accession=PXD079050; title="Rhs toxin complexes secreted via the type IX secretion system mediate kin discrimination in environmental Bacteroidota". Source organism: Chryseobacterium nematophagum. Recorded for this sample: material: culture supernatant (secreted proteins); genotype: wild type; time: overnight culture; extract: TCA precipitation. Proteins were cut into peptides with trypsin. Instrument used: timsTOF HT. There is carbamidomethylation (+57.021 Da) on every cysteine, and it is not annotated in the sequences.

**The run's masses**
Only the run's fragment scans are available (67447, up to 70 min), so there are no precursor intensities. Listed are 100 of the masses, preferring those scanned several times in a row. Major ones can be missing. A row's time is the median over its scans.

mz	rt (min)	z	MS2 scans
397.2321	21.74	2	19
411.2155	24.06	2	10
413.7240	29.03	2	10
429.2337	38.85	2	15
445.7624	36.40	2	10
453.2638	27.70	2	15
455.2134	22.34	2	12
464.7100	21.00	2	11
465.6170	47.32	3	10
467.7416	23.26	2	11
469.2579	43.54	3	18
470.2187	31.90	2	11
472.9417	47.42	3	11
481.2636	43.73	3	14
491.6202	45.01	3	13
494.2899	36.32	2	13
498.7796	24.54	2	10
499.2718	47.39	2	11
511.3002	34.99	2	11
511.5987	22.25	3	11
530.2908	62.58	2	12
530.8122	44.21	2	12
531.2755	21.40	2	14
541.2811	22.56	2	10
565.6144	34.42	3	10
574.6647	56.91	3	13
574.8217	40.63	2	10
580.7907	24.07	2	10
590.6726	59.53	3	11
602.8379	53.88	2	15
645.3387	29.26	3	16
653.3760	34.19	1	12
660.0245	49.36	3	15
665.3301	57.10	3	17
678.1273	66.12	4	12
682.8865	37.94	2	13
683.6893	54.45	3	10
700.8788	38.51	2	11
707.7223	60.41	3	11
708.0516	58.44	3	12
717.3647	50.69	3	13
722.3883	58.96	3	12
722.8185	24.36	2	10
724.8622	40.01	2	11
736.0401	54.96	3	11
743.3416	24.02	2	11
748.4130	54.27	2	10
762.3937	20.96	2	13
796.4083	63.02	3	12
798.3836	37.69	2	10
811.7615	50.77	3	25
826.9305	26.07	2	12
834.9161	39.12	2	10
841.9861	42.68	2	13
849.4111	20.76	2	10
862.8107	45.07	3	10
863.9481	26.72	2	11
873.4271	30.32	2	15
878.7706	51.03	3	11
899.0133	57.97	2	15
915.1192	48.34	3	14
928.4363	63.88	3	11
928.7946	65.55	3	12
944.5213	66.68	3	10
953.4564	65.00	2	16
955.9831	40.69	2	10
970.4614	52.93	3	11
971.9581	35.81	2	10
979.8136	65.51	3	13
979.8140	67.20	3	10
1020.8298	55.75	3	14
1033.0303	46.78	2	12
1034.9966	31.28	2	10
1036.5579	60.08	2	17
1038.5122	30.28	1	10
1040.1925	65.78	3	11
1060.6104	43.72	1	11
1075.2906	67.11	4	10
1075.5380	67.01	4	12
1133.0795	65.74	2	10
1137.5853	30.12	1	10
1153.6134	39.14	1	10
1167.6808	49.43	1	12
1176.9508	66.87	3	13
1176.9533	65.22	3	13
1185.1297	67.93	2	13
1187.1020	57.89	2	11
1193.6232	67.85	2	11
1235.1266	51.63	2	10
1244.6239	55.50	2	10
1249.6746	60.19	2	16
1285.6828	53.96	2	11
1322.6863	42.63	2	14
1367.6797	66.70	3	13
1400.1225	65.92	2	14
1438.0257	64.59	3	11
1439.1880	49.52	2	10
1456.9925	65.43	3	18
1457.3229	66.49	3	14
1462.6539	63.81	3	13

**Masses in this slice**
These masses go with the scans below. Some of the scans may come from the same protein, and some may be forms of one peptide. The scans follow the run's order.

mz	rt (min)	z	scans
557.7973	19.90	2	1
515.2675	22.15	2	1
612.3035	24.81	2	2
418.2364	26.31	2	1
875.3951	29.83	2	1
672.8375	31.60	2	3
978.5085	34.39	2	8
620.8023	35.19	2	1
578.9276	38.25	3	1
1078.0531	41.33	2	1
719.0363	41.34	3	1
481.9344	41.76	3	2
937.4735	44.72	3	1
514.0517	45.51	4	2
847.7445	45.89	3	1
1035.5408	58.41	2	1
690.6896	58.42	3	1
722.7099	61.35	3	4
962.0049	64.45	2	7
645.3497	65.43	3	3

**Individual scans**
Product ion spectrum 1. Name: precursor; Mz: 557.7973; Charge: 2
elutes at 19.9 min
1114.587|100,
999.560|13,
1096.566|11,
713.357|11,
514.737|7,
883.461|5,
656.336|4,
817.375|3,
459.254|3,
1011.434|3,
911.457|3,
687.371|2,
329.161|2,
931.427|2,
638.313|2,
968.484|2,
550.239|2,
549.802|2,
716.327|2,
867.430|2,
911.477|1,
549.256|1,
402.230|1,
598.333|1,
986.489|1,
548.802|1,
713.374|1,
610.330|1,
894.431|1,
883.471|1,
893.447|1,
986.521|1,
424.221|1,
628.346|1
Assignments: nothing assigned
Putative IDs: unknown

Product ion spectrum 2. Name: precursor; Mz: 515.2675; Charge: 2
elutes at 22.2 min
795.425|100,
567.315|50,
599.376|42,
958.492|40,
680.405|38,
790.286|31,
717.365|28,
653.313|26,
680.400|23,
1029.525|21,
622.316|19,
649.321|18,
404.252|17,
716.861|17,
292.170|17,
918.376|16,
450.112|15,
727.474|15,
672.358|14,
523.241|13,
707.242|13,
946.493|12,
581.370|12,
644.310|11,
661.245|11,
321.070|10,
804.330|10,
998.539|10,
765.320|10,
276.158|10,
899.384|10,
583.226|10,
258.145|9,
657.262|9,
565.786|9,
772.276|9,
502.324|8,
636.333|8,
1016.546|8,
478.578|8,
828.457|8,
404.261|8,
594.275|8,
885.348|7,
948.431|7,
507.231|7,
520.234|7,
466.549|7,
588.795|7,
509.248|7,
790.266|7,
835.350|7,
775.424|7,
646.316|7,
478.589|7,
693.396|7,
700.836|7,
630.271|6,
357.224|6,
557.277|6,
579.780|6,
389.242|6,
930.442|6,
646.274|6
Assignments:
795.425 → y(6)
567.315 → y(4)
958.492 → y(7)
680.400 → y(5)
1029.525 → parent
404.252 → y(3)
276.158 → y(2)
258.145 → y(2)-18
Putative IDs:
- AYDIYKEK (0.99)

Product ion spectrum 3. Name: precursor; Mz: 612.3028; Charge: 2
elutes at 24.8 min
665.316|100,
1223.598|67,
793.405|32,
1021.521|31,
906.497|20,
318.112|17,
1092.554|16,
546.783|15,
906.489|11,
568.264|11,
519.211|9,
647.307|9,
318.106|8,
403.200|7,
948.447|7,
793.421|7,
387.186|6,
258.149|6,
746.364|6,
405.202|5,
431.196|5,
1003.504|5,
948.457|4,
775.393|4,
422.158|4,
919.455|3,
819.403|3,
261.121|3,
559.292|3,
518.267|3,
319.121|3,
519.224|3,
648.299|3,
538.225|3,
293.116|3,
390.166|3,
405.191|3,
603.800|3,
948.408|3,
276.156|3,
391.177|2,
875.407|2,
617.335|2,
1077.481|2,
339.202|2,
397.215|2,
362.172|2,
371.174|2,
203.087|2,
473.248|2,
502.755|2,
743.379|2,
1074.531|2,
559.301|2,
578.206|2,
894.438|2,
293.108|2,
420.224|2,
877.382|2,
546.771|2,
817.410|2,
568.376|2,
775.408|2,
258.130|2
Assignments:
665.316 → y(5)
1223.598 → parent
793.405 → y(6)
1021.521 → y(8)
906.497 → y(7)
318.112 → b(3)
1092.554 → y(9)
546.783 → y(9)^2
568.264 → y(4)
519.211 → internal PYEE
647.307 → y(5)-18
403.200 → a(4)
948.447 → b(8)
387.186 → y(3)-18
258.149 → y(2)-18
405.202 → y(3)
431.196 → b(4)
1003.504 → y(8)-18
775.393 → y(6)-18
422.158 → internal YEE
819.403 → b(7)
559.292 → b(5)
648.299 → y(5)-17
293.116 → internal YE
390.166 → internal PYE
603.800 → parent-17^2
276.156 → y(2)
1077.481 → b(9)
397.215 → y(6)^2
203.087 → b(2)
502.755 → y(8)-17^2
1074.531 → y(9)-18
Putative IDs:
- MADLKPYEEK (0.99)

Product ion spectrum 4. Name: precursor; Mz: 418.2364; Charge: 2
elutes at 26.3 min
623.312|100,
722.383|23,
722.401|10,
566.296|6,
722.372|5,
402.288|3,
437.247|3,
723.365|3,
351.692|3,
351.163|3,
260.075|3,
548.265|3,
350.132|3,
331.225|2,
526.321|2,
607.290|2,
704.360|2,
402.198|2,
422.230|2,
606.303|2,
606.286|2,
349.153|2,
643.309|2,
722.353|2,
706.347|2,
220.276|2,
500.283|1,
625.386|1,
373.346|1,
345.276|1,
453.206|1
Assignments:
623.312 → y(5)
722.383 → y(6)
566.296 → y(4)
437.247 → y(3)
350.132 → internal GEY
704.360 → y(6)-18
606.286 → y(5)-17
Putative IDs:
- LVGEYVR (0.99)

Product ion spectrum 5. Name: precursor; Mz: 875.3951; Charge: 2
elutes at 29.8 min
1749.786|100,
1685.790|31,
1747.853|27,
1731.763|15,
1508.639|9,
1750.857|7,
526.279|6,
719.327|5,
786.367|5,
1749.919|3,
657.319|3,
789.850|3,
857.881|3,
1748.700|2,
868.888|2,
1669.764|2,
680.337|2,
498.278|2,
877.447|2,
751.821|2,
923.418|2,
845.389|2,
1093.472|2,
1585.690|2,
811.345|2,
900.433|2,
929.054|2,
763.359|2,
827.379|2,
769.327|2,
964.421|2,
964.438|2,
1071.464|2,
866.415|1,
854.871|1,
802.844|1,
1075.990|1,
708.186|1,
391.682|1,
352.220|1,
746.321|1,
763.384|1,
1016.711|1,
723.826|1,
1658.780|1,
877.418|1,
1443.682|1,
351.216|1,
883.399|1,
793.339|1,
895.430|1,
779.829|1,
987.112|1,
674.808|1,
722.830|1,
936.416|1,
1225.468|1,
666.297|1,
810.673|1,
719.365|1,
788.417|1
Assignments:
1749.786 → parent
1508.639 → y(12)
526.279 → b(5)
786.367 → b(7)
657.319 → b(6)
680.337 → y(6)
751.821 → b(13)^2
923.418 → b(8)
1093.472 → y(9)
1585.690 → b(14)-18
900.433 → y(8)-64
827.379 → y(7)
964.438 → y(8)
746.321 → y(12)-17^2
793.339 → b(14)-18^2
895.430 → a(8)
666.297 → b(11)^2
Putative IDs:
- GLAHFMEHM(+15.99)NFNGTK (0.90)

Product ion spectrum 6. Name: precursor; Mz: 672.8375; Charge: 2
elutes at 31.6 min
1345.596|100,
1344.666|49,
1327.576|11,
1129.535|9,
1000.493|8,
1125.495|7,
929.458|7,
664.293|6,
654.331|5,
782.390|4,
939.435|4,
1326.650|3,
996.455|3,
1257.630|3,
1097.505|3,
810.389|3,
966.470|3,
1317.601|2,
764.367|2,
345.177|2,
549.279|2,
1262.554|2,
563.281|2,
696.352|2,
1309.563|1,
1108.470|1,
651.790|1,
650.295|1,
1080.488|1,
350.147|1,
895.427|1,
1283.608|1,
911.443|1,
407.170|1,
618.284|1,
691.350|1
Assignments:
1344.666 → parent
1129.535 → y(10)
1000.493 → y(9)
929.458 → y(8)
654.331 → y(6)
782.390 → y(7)
1257.630 → y(11)
1097.505 → b(10)
966.470 → b(9)
764.367 → y(7)-18
345.177 → b(3)
563.281 → b(5)
1080.488 → b(10)-17
895.427 → b(8)
911.443 → y(8)-18
691.350 → b(6)
Putative IDs:
- SKEAFQGFAMTK (0.99)

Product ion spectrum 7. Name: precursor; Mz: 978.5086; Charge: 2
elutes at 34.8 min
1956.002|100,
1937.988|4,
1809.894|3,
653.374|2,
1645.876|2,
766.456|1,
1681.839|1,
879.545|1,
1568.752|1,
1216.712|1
Assignments: nothing assigned
Putative IDs: no confident match

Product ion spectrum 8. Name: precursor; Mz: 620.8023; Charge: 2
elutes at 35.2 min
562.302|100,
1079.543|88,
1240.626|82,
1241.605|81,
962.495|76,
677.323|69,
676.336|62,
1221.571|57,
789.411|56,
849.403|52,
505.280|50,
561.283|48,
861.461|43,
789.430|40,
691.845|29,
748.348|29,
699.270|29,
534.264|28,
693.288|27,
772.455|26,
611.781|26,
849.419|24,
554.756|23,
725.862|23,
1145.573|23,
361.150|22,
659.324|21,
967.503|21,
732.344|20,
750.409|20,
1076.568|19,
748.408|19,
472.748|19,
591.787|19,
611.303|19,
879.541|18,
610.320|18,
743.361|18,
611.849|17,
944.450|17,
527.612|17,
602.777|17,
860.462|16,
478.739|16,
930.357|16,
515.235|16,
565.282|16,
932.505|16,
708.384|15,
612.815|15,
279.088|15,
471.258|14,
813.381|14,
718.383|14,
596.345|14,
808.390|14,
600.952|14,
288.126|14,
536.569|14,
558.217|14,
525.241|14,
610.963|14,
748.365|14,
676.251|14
Assignments:
962.495 → y(9)
849.403 → y(8)
534.264 → y(5)
472.748 → y(9)-18^2
748.365 → y(7)
Putative IDs:
- MFITDVSNASR (0.90)

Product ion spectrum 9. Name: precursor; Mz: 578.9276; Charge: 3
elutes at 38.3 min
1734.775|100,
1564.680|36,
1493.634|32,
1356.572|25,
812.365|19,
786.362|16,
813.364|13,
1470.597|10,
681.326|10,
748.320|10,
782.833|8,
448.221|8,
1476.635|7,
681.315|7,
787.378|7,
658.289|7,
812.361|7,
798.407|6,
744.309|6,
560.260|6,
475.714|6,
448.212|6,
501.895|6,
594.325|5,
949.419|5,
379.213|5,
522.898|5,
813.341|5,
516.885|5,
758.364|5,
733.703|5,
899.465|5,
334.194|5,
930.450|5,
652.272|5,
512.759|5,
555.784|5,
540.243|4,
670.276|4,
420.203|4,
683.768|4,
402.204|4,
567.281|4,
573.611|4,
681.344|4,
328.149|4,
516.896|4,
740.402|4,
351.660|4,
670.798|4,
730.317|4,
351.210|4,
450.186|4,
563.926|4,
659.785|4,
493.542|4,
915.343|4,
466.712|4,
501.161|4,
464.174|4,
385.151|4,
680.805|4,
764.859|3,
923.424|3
Relative to scan 5, the neutral mass is about 15.01 Da lighter. The peaks in common include scan 5's b(7) and b(8). Moved by the same mass, divided by the ion's charge: that scan's b(13)^2 to 744.309, y(7) to 812.361, y(8) to 949.419, y(12) to 1493.634.
Assignments:
1734.775 → parent
1564.680 → y(13)
1493.634 → y(12)
1356.572 → y(11)
786.362 → b(7)
1470.597 → b(13)-17
782.833 → y(13)^2
681.315 → y(6)
658.289 → b(11)^2
812.361 → y(7)
744.309 → b(13)^2
949.419 → y(8)
379.213 → b(4)
758.364 → a(7)
670.276 → y(11)-17^2
420.203 → y(4)
402.204 → y(4)-18
567.281 → y(5)
923.424 → b(8)
Putative IDs:
- GLAHFMEHMNFN(+0.98)GTK (0.95)

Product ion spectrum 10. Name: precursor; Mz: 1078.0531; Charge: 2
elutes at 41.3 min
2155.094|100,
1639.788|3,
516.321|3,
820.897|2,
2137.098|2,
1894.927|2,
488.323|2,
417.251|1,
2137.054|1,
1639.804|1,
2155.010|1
Assignments:
2155.094 → parent
1639.788 → y(13)
516.321 → b(5)
1894.927 → y(16)
488.323 → a(5)
417.251 → b(4)
Putative IDs:
- FIGVVPMEKEWANTDYKK (0.60)

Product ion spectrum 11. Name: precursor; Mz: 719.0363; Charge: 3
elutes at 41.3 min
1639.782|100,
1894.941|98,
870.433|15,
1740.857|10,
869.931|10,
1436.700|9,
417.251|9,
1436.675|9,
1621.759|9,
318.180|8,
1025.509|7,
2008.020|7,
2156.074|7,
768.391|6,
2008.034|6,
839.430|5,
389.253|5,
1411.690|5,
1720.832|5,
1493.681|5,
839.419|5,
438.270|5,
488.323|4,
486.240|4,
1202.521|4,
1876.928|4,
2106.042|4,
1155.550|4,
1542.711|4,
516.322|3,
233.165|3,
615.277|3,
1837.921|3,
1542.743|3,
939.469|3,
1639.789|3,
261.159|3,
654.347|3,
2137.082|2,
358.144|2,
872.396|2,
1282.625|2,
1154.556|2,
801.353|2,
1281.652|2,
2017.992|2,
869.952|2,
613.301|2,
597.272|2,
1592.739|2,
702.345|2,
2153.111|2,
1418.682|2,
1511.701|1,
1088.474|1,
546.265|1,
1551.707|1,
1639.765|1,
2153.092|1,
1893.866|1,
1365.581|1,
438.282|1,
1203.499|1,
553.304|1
Assignments:
1639.782 → y(13)
1894.941 → y(16)
870.433 → y(14)^2 M+1
869.931 → y(14)^2
417.251 → b(4)
1621.759 → y(13)-18
318.180 → b(3)
1025.509 → y(8)
2008.020 → y(17)
768.391 → y(6)
839.430 → y(7)
389.253 → a(4)
1411.690 → y(11)
1720.832 → y(14)-18
438.270 → y(3)
488.323 → a(5)
486.240 → internal PMEK
1876.928 → y(16)-18
1542.711 → y(12)
516.322 → b(5)
233.165 → a(2)
1837.921 → y(15)
939.469 → y(16)-17^2
261.159 → b(2)
654.347 → y(5)
358.144 → internal PME
1154.556 → y(9)
553.304 → y(4)
Putative IDs:
- FIGVVPMEKEWANTDYKK (0.99)

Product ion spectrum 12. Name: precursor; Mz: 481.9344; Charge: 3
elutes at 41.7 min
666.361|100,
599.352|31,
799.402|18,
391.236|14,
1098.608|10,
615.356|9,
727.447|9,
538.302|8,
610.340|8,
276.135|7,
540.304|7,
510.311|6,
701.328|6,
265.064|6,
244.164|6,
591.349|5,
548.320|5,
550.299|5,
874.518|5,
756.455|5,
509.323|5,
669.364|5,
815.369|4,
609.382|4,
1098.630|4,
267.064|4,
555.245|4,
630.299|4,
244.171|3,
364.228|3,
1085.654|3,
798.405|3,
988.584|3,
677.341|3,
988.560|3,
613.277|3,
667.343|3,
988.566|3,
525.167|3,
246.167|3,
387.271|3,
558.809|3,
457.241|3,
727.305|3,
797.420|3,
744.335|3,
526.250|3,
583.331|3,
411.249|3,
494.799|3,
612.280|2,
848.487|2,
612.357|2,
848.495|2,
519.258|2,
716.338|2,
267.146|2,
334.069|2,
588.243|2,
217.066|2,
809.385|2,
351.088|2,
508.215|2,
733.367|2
Assignments:
599.352 → y(5)
1098.608 → y(9)-18
615.356 → y(10)^2
727.447 → y(6)
550.299 → y(9)-17^2
874.518 → y(7)
364.228 → y(6)^2
988.560 → y(8)
387.271 → y(3)
558.809 → y(9)^2
Putative IDs:
- DVLQNFKPDVIR (0.99)

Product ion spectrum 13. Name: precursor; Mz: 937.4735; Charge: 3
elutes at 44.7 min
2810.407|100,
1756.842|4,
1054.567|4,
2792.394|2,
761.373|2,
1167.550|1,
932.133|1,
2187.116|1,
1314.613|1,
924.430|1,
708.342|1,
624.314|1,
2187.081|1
Assignments:
2810.407 → parent
1756.842 → y(16)
1054.567 → b(9)
761.373 → y(7)
1167.550 → y(11)
1314.613 → y(12)
924.430 → y(8)
708.342 → y(13)^2
624.314 → y(6)
2187.081 → b(19)
Putative IDs:
- LRELINSNNPPFTFGSVYHGGTYAR (0.90)

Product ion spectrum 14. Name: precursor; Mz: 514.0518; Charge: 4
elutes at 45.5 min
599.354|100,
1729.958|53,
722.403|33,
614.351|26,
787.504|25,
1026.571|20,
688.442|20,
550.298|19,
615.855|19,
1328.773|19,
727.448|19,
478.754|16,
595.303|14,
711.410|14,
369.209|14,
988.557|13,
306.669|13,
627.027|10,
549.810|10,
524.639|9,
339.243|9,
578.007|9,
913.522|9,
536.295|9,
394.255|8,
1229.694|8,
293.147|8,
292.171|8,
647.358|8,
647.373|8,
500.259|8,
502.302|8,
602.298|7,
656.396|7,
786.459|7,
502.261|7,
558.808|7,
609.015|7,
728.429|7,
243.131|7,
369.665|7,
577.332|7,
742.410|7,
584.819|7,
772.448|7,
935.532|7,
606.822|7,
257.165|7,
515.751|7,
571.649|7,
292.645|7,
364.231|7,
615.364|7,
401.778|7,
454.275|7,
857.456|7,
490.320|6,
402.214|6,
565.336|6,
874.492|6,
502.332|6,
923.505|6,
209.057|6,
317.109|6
Compared with scan 12, the neutral mass is about 609.40 Da heavier. Recurring here: that scan's y(5), y(6), y(6)^2, y(8), y(9)^2 and y(10)^2.
Assignments:
599.354 → y(5)
1729.958 → y(15)
722.403 → y(12)^2
550.298 → y(9)-17^2
1328.773 → y(11)
727.448 → y(6)
988.557 → y(8)
627.027 → b(17)^3
549.810 → y(9)-18^2
524.639 → y(13)^3
913.522 → y(16)-17^2
1229.694 → y(10)
292.171 → y(7)^3
647.373 → y(17)^3
502.302 → y(4)
786.459 → y(13)^2
558.808 → y(9)^2
577.332 → y(15)^3
364.231 → y(6)^2
615.364 → y(10)^2
874.492 → b(16)-18^2
Putative IDs:
- LPIGTKDVLQNFKPDVIR (0.99)

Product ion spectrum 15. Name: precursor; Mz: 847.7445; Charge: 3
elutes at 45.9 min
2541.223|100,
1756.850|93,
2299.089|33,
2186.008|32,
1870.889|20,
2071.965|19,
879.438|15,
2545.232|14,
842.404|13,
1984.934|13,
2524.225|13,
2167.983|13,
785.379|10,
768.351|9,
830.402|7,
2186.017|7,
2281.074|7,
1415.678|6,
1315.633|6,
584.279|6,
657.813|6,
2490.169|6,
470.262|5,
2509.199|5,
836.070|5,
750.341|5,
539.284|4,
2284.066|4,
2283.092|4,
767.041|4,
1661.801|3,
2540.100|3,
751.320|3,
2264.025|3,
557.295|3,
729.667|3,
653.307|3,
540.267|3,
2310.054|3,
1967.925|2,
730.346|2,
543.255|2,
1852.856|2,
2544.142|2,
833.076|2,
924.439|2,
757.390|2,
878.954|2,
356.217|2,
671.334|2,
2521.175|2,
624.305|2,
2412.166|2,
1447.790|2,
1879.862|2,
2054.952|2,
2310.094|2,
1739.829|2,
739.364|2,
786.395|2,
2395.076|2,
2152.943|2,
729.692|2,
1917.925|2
Compared with scan 13, the neutral mass is about 269.19 Da lighter. Recurring here: scan 13's y(6), y(8) and y(16). Moved by the same mass: scan 13's b(9) to 785.379 (b(7) here), b(19) to 1917.925 (b(17) here).
Assignments:
2541.223 → parent
1756.850 → y(16)
2299.089 → y(21)
2186.008 → y(20)
1870.889 → y(17)
2071.965 → y(19)
1984.934 → y(18)
2167.983 → y(20)-18
785.379 → b(7)
768.351 → b(7)-17
830.402 → y(15)^2
2281.074 → y(21)-18
1415.678 → y(13)
584.279 → y(11)^2
657.813 → y(12)^2
470.262 → b(4)
539.284 → b(5)-18
767.041 → y(21)^3
557.295 → b(5)
540.267 → b(5)-17
1967.925 → y(18)-17
1852.856 → y(17)-18
924.439 → y(8)
757.390 → a(7)
356.217 → b(3)
671.334 → b(6)
624.305 → y(6)
2412.166 → y(22)
2054.952 → y(19)-17
1739.829 → y(16)-17
1917.925 → b(17)
Putative IDs:
- ELINSNNPPFTFGSVYHGGTYAR (0.99)

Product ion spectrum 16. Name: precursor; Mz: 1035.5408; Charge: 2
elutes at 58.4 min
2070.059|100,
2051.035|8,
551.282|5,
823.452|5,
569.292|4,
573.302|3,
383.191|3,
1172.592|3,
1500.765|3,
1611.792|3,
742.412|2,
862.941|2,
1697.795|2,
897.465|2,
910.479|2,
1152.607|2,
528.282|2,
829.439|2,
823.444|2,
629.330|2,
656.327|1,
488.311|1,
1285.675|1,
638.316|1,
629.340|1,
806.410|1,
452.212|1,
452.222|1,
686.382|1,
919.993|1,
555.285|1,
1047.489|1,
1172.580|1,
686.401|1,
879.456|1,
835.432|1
Assignments:
2070.059 → parent
823.452 → b(7)
573.302 → b(5)
1611.792 → y(13)
862.941 → y(14)^2
1697.795 → b(14)
910.479 → b(8)
1152.607 → b(10)
488.311 → y(4)
806.410 → y(13)^2
686.382 → b(6)
555.285 → b(5)-18
1047.489 → y(8)
Putative IDs:
- TMLLNIHSLEWDEDLLK (0.90)

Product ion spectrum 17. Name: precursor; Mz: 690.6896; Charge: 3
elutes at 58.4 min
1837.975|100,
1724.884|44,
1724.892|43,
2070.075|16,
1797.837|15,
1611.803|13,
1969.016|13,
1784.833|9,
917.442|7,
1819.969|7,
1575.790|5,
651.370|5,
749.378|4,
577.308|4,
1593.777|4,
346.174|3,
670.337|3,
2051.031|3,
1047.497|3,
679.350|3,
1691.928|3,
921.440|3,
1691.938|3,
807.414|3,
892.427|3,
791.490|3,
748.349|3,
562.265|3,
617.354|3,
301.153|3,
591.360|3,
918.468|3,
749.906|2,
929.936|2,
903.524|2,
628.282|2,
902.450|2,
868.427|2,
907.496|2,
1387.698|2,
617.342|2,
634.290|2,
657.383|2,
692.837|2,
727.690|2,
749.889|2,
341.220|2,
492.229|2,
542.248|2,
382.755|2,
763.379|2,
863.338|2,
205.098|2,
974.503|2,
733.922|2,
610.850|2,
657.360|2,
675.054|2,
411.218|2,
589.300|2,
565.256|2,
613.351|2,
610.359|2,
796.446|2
Assignments:
1837.975 → y(15)
1724.884 → y(14)
1611.803 → y(13)
1969.016 → y(16)
1819.969 → y(15)-18
749.378 → y(12)^2
1593.777 → y(13)-18
346.174 → b(3)
1047.497 → y(8)
617.354 → y(5)
918.468 → y(7)
692.837 → y(11)^2
341.220 → internal LLN
205.098 → a(2)
Putative IDs:
- TMLLNIHSLEWDEDLLK (0.99)

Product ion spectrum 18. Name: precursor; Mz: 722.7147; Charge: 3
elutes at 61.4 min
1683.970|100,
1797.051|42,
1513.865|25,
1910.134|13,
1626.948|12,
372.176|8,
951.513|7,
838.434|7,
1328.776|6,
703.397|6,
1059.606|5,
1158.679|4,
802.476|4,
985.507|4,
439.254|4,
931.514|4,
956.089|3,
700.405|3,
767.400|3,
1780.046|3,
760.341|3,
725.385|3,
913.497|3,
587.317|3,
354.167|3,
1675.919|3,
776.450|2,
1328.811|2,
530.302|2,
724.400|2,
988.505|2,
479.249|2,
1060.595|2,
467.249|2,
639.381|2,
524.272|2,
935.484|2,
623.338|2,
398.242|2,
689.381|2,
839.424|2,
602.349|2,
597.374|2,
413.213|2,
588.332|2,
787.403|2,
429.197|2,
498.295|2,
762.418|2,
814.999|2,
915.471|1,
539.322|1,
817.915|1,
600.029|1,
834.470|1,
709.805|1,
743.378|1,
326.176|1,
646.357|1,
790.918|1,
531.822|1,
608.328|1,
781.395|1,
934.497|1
Assignments:
951.513 → y(8)
838.434 → y(7)
985.507 → b(9)
439.254 → b(4)-17
767.400 → b(7)-18
587.317 → b(5)
724.400 → y(6)
467.249 → y(8)-18^2
623.338 → y(5)
326.176 → b(3)-17
781.395 → y(14)-18^2
934.497 → y(8)-17
Putative IDs:
- DKVIMPTEAMVLNTFESIK (0.90)
Probable second peptide in the scan: EELIGINAGIVKEVTENLVK (3+, m/z 723.41): b(3) 372.176, y(5) 602.349, y(6) 703.397, y(8) 931.514, y(9) 1059.606, y(10) 1158.679, y(12) 1328.776, y(14) 1513.865, y(15) 1626.948, y(16) 1683.970, y(17) 1797.051, y(18) 1910.134

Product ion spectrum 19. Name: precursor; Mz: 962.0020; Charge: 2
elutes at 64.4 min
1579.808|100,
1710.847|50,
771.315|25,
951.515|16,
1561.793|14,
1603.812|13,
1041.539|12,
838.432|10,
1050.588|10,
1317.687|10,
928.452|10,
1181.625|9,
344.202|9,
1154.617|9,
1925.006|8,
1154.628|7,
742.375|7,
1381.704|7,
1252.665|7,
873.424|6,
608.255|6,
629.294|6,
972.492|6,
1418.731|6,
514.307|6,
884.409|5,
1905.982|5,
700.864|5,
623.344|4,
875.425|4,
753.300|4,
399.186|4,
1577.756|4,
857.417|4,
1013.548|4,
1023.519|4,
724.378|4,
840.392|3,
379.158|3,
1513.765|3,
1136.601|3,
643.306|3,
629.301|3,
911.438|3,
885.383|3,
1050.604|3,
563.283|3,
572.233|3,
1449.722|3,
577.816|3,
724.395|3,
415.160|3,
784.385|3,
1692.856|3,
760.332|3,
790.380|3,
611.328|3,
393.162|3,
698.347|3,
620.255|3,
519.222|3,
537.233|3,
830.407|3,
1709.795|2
Compared with scan 18, the neutral mass is about 243.13 Da lighter. The peaks in common include scan 18's y(5), y(6), y(7) and y(8). Shifted by that mass: scan 18's b(9) to 742.375 (b(7) here).
Assignments:
1579.808 → y(14)
1710.847 → y(15)
951.515 → y(8)
1561.793 → y(14)-18
838.432 → y(7)
1050.588 → y(9)
1181.625 → y(10)
344.202 → b(3)
742.375 → b(7)
1381.704 → y(12)
1252.665 → y(11)
873.424 → b(8)
972.492 → b(9)
623.344 → y(5)
399.186 → internal PTEA
724.378 → b(7)-18
629.301 → internal PTEAMV
724.395 → y(6)
1692.856 → y(15)-18
Putative IDs:
- VIMPTEAMVLNTFESIK (0.99)

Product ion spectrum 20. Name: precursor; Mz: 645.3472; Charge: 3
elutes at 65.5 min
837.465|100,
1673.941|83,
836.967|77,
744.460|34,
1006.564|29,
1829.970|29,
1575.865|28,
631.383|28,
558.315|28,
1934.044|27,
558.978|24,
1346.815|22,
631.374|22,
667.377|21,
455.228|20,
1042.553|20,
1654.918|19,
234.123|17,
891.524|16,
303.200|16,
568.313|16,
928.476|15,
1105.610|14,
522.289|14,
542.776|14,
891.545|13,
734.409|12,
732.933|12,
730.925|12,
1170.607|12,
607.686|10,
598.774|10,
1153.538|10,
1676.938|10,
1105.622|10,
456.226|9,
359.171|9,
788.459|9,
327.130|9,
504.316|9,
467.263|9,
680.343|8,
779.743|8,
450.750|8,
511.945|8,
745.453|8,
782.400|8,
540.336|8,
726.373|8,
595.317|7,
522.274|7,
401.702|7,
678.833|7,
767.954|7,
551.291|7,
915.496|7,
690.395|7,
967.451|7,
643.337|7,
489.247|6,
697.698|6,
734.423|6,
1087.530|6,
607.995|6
Assignments:
837.465 → y(15)^2 M+1
836.967 → y(15)^2
744.460 → y(7)
1006.564 → y(9)
1575.865 → y(14)
558.315 → y(15)^3
1934.044 → parent
1346.815 → y(12)
631.374 → y(6)
667.377 → internal PDNKLV
1654.918 → y(15)-18
234.123 → a(2)
891.524 → y(8)
303.200 → y(3)
928.476 → b(8)
730.925 → y(13)^2
1105.622 → y(10)
456.226 → b(8)-17^2
359.171 → b(3)
327.130 → internal PDN
643.337 → b(11)-18^2
Putative IDs:
- NFPDNKLVDFLQSIGVK (0.99)

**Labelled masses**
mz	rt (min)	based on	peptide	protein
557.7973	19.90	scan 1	not assigned	-
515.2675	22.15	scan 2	AYDIYKEK	Insulinase family protein (A0A3M7L9I9)
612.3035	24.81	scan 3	MADLKPYEEK	Insulinase family protein (A0A3M7L9I9)
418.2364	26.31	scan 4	LVGEYVR	Insulinase family protein (A0A3M7L9I9)
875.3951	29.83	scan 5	GLAHFMEHM(+15.99)NFNGTK	Insulinase family protein (A0A3M7L9I9)
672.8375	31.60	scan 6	SKEAFQGFAMTK	Insulinase family protein (A0A3M7L9I9)
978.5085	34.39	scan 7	not assigned	-
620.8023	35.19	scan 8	MFITDVSNASR	glpK
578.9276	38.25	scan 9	GLAHFMEHMNFN(+0.98)GTK	Insulinase family protein (A0A3M7L9I9)
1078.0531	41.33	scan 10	FIGVVPMEKEWANTDYKK (uncertain)	Insulinase family protein (A0A3M7L9I9), if the peptide is right
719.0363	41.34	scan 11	FIGVVPMEKEWANTDYKK	Insulinase family protein (A0A3M7L9I9)
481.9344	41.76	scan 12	DVLQNFKPDVIR	Insulinase family protein (A0A3M7L9I9)
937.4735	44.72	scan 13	LRELINSNNPPFTFGSVYHGGTYAR	Insulinase family protein (A0A3M7L9I9)
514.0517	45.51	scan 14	LPIGTKDVLQNFKPDVIR	Insulinase family protein (A0A3M7L9I9)
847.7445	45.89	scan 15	ELINSNNPPFTFGSVYHGGTYAR	Insulinase family protein (A0A3M7L9I9)
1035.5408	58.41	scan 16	TMLLNIHSLEWDEDLLK	glpK
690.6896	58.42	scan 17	TMLLNIHSLEWDEDLLK	glpK
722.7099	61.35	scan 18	DKVIMPTEAMVLNTFESIK	Insulinase family protein (A0A3M7L9I9)
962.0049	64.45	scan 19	VIMPTEAMVLNTFESIK	Insulinase family protein (A0A3M7L9I9)
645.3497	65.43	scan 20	NFPDNKLVDFLQSIGVK	Insulinase family protein (A0A3M7L9I9)

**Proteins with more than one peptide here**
- Scans 2, 3, 4, 5, 6, 9, 11, 12, 13, 14, 15, 18, 19 and 20: 13 peptides of Insulinase family protein (D1632_06190, A0A3M7L9I9). These scans cover residues 71-102, 190-207, 314-350, 404-410, 463-491 and 671-696 of its 952 residues. Scan 10 may belong here too.
- Scans 8, 16 and 17: 2 peptides of Glycerol kinase (glpK, A0A3M7TBV5). These scans cover residues 178-205 of its 498 residues.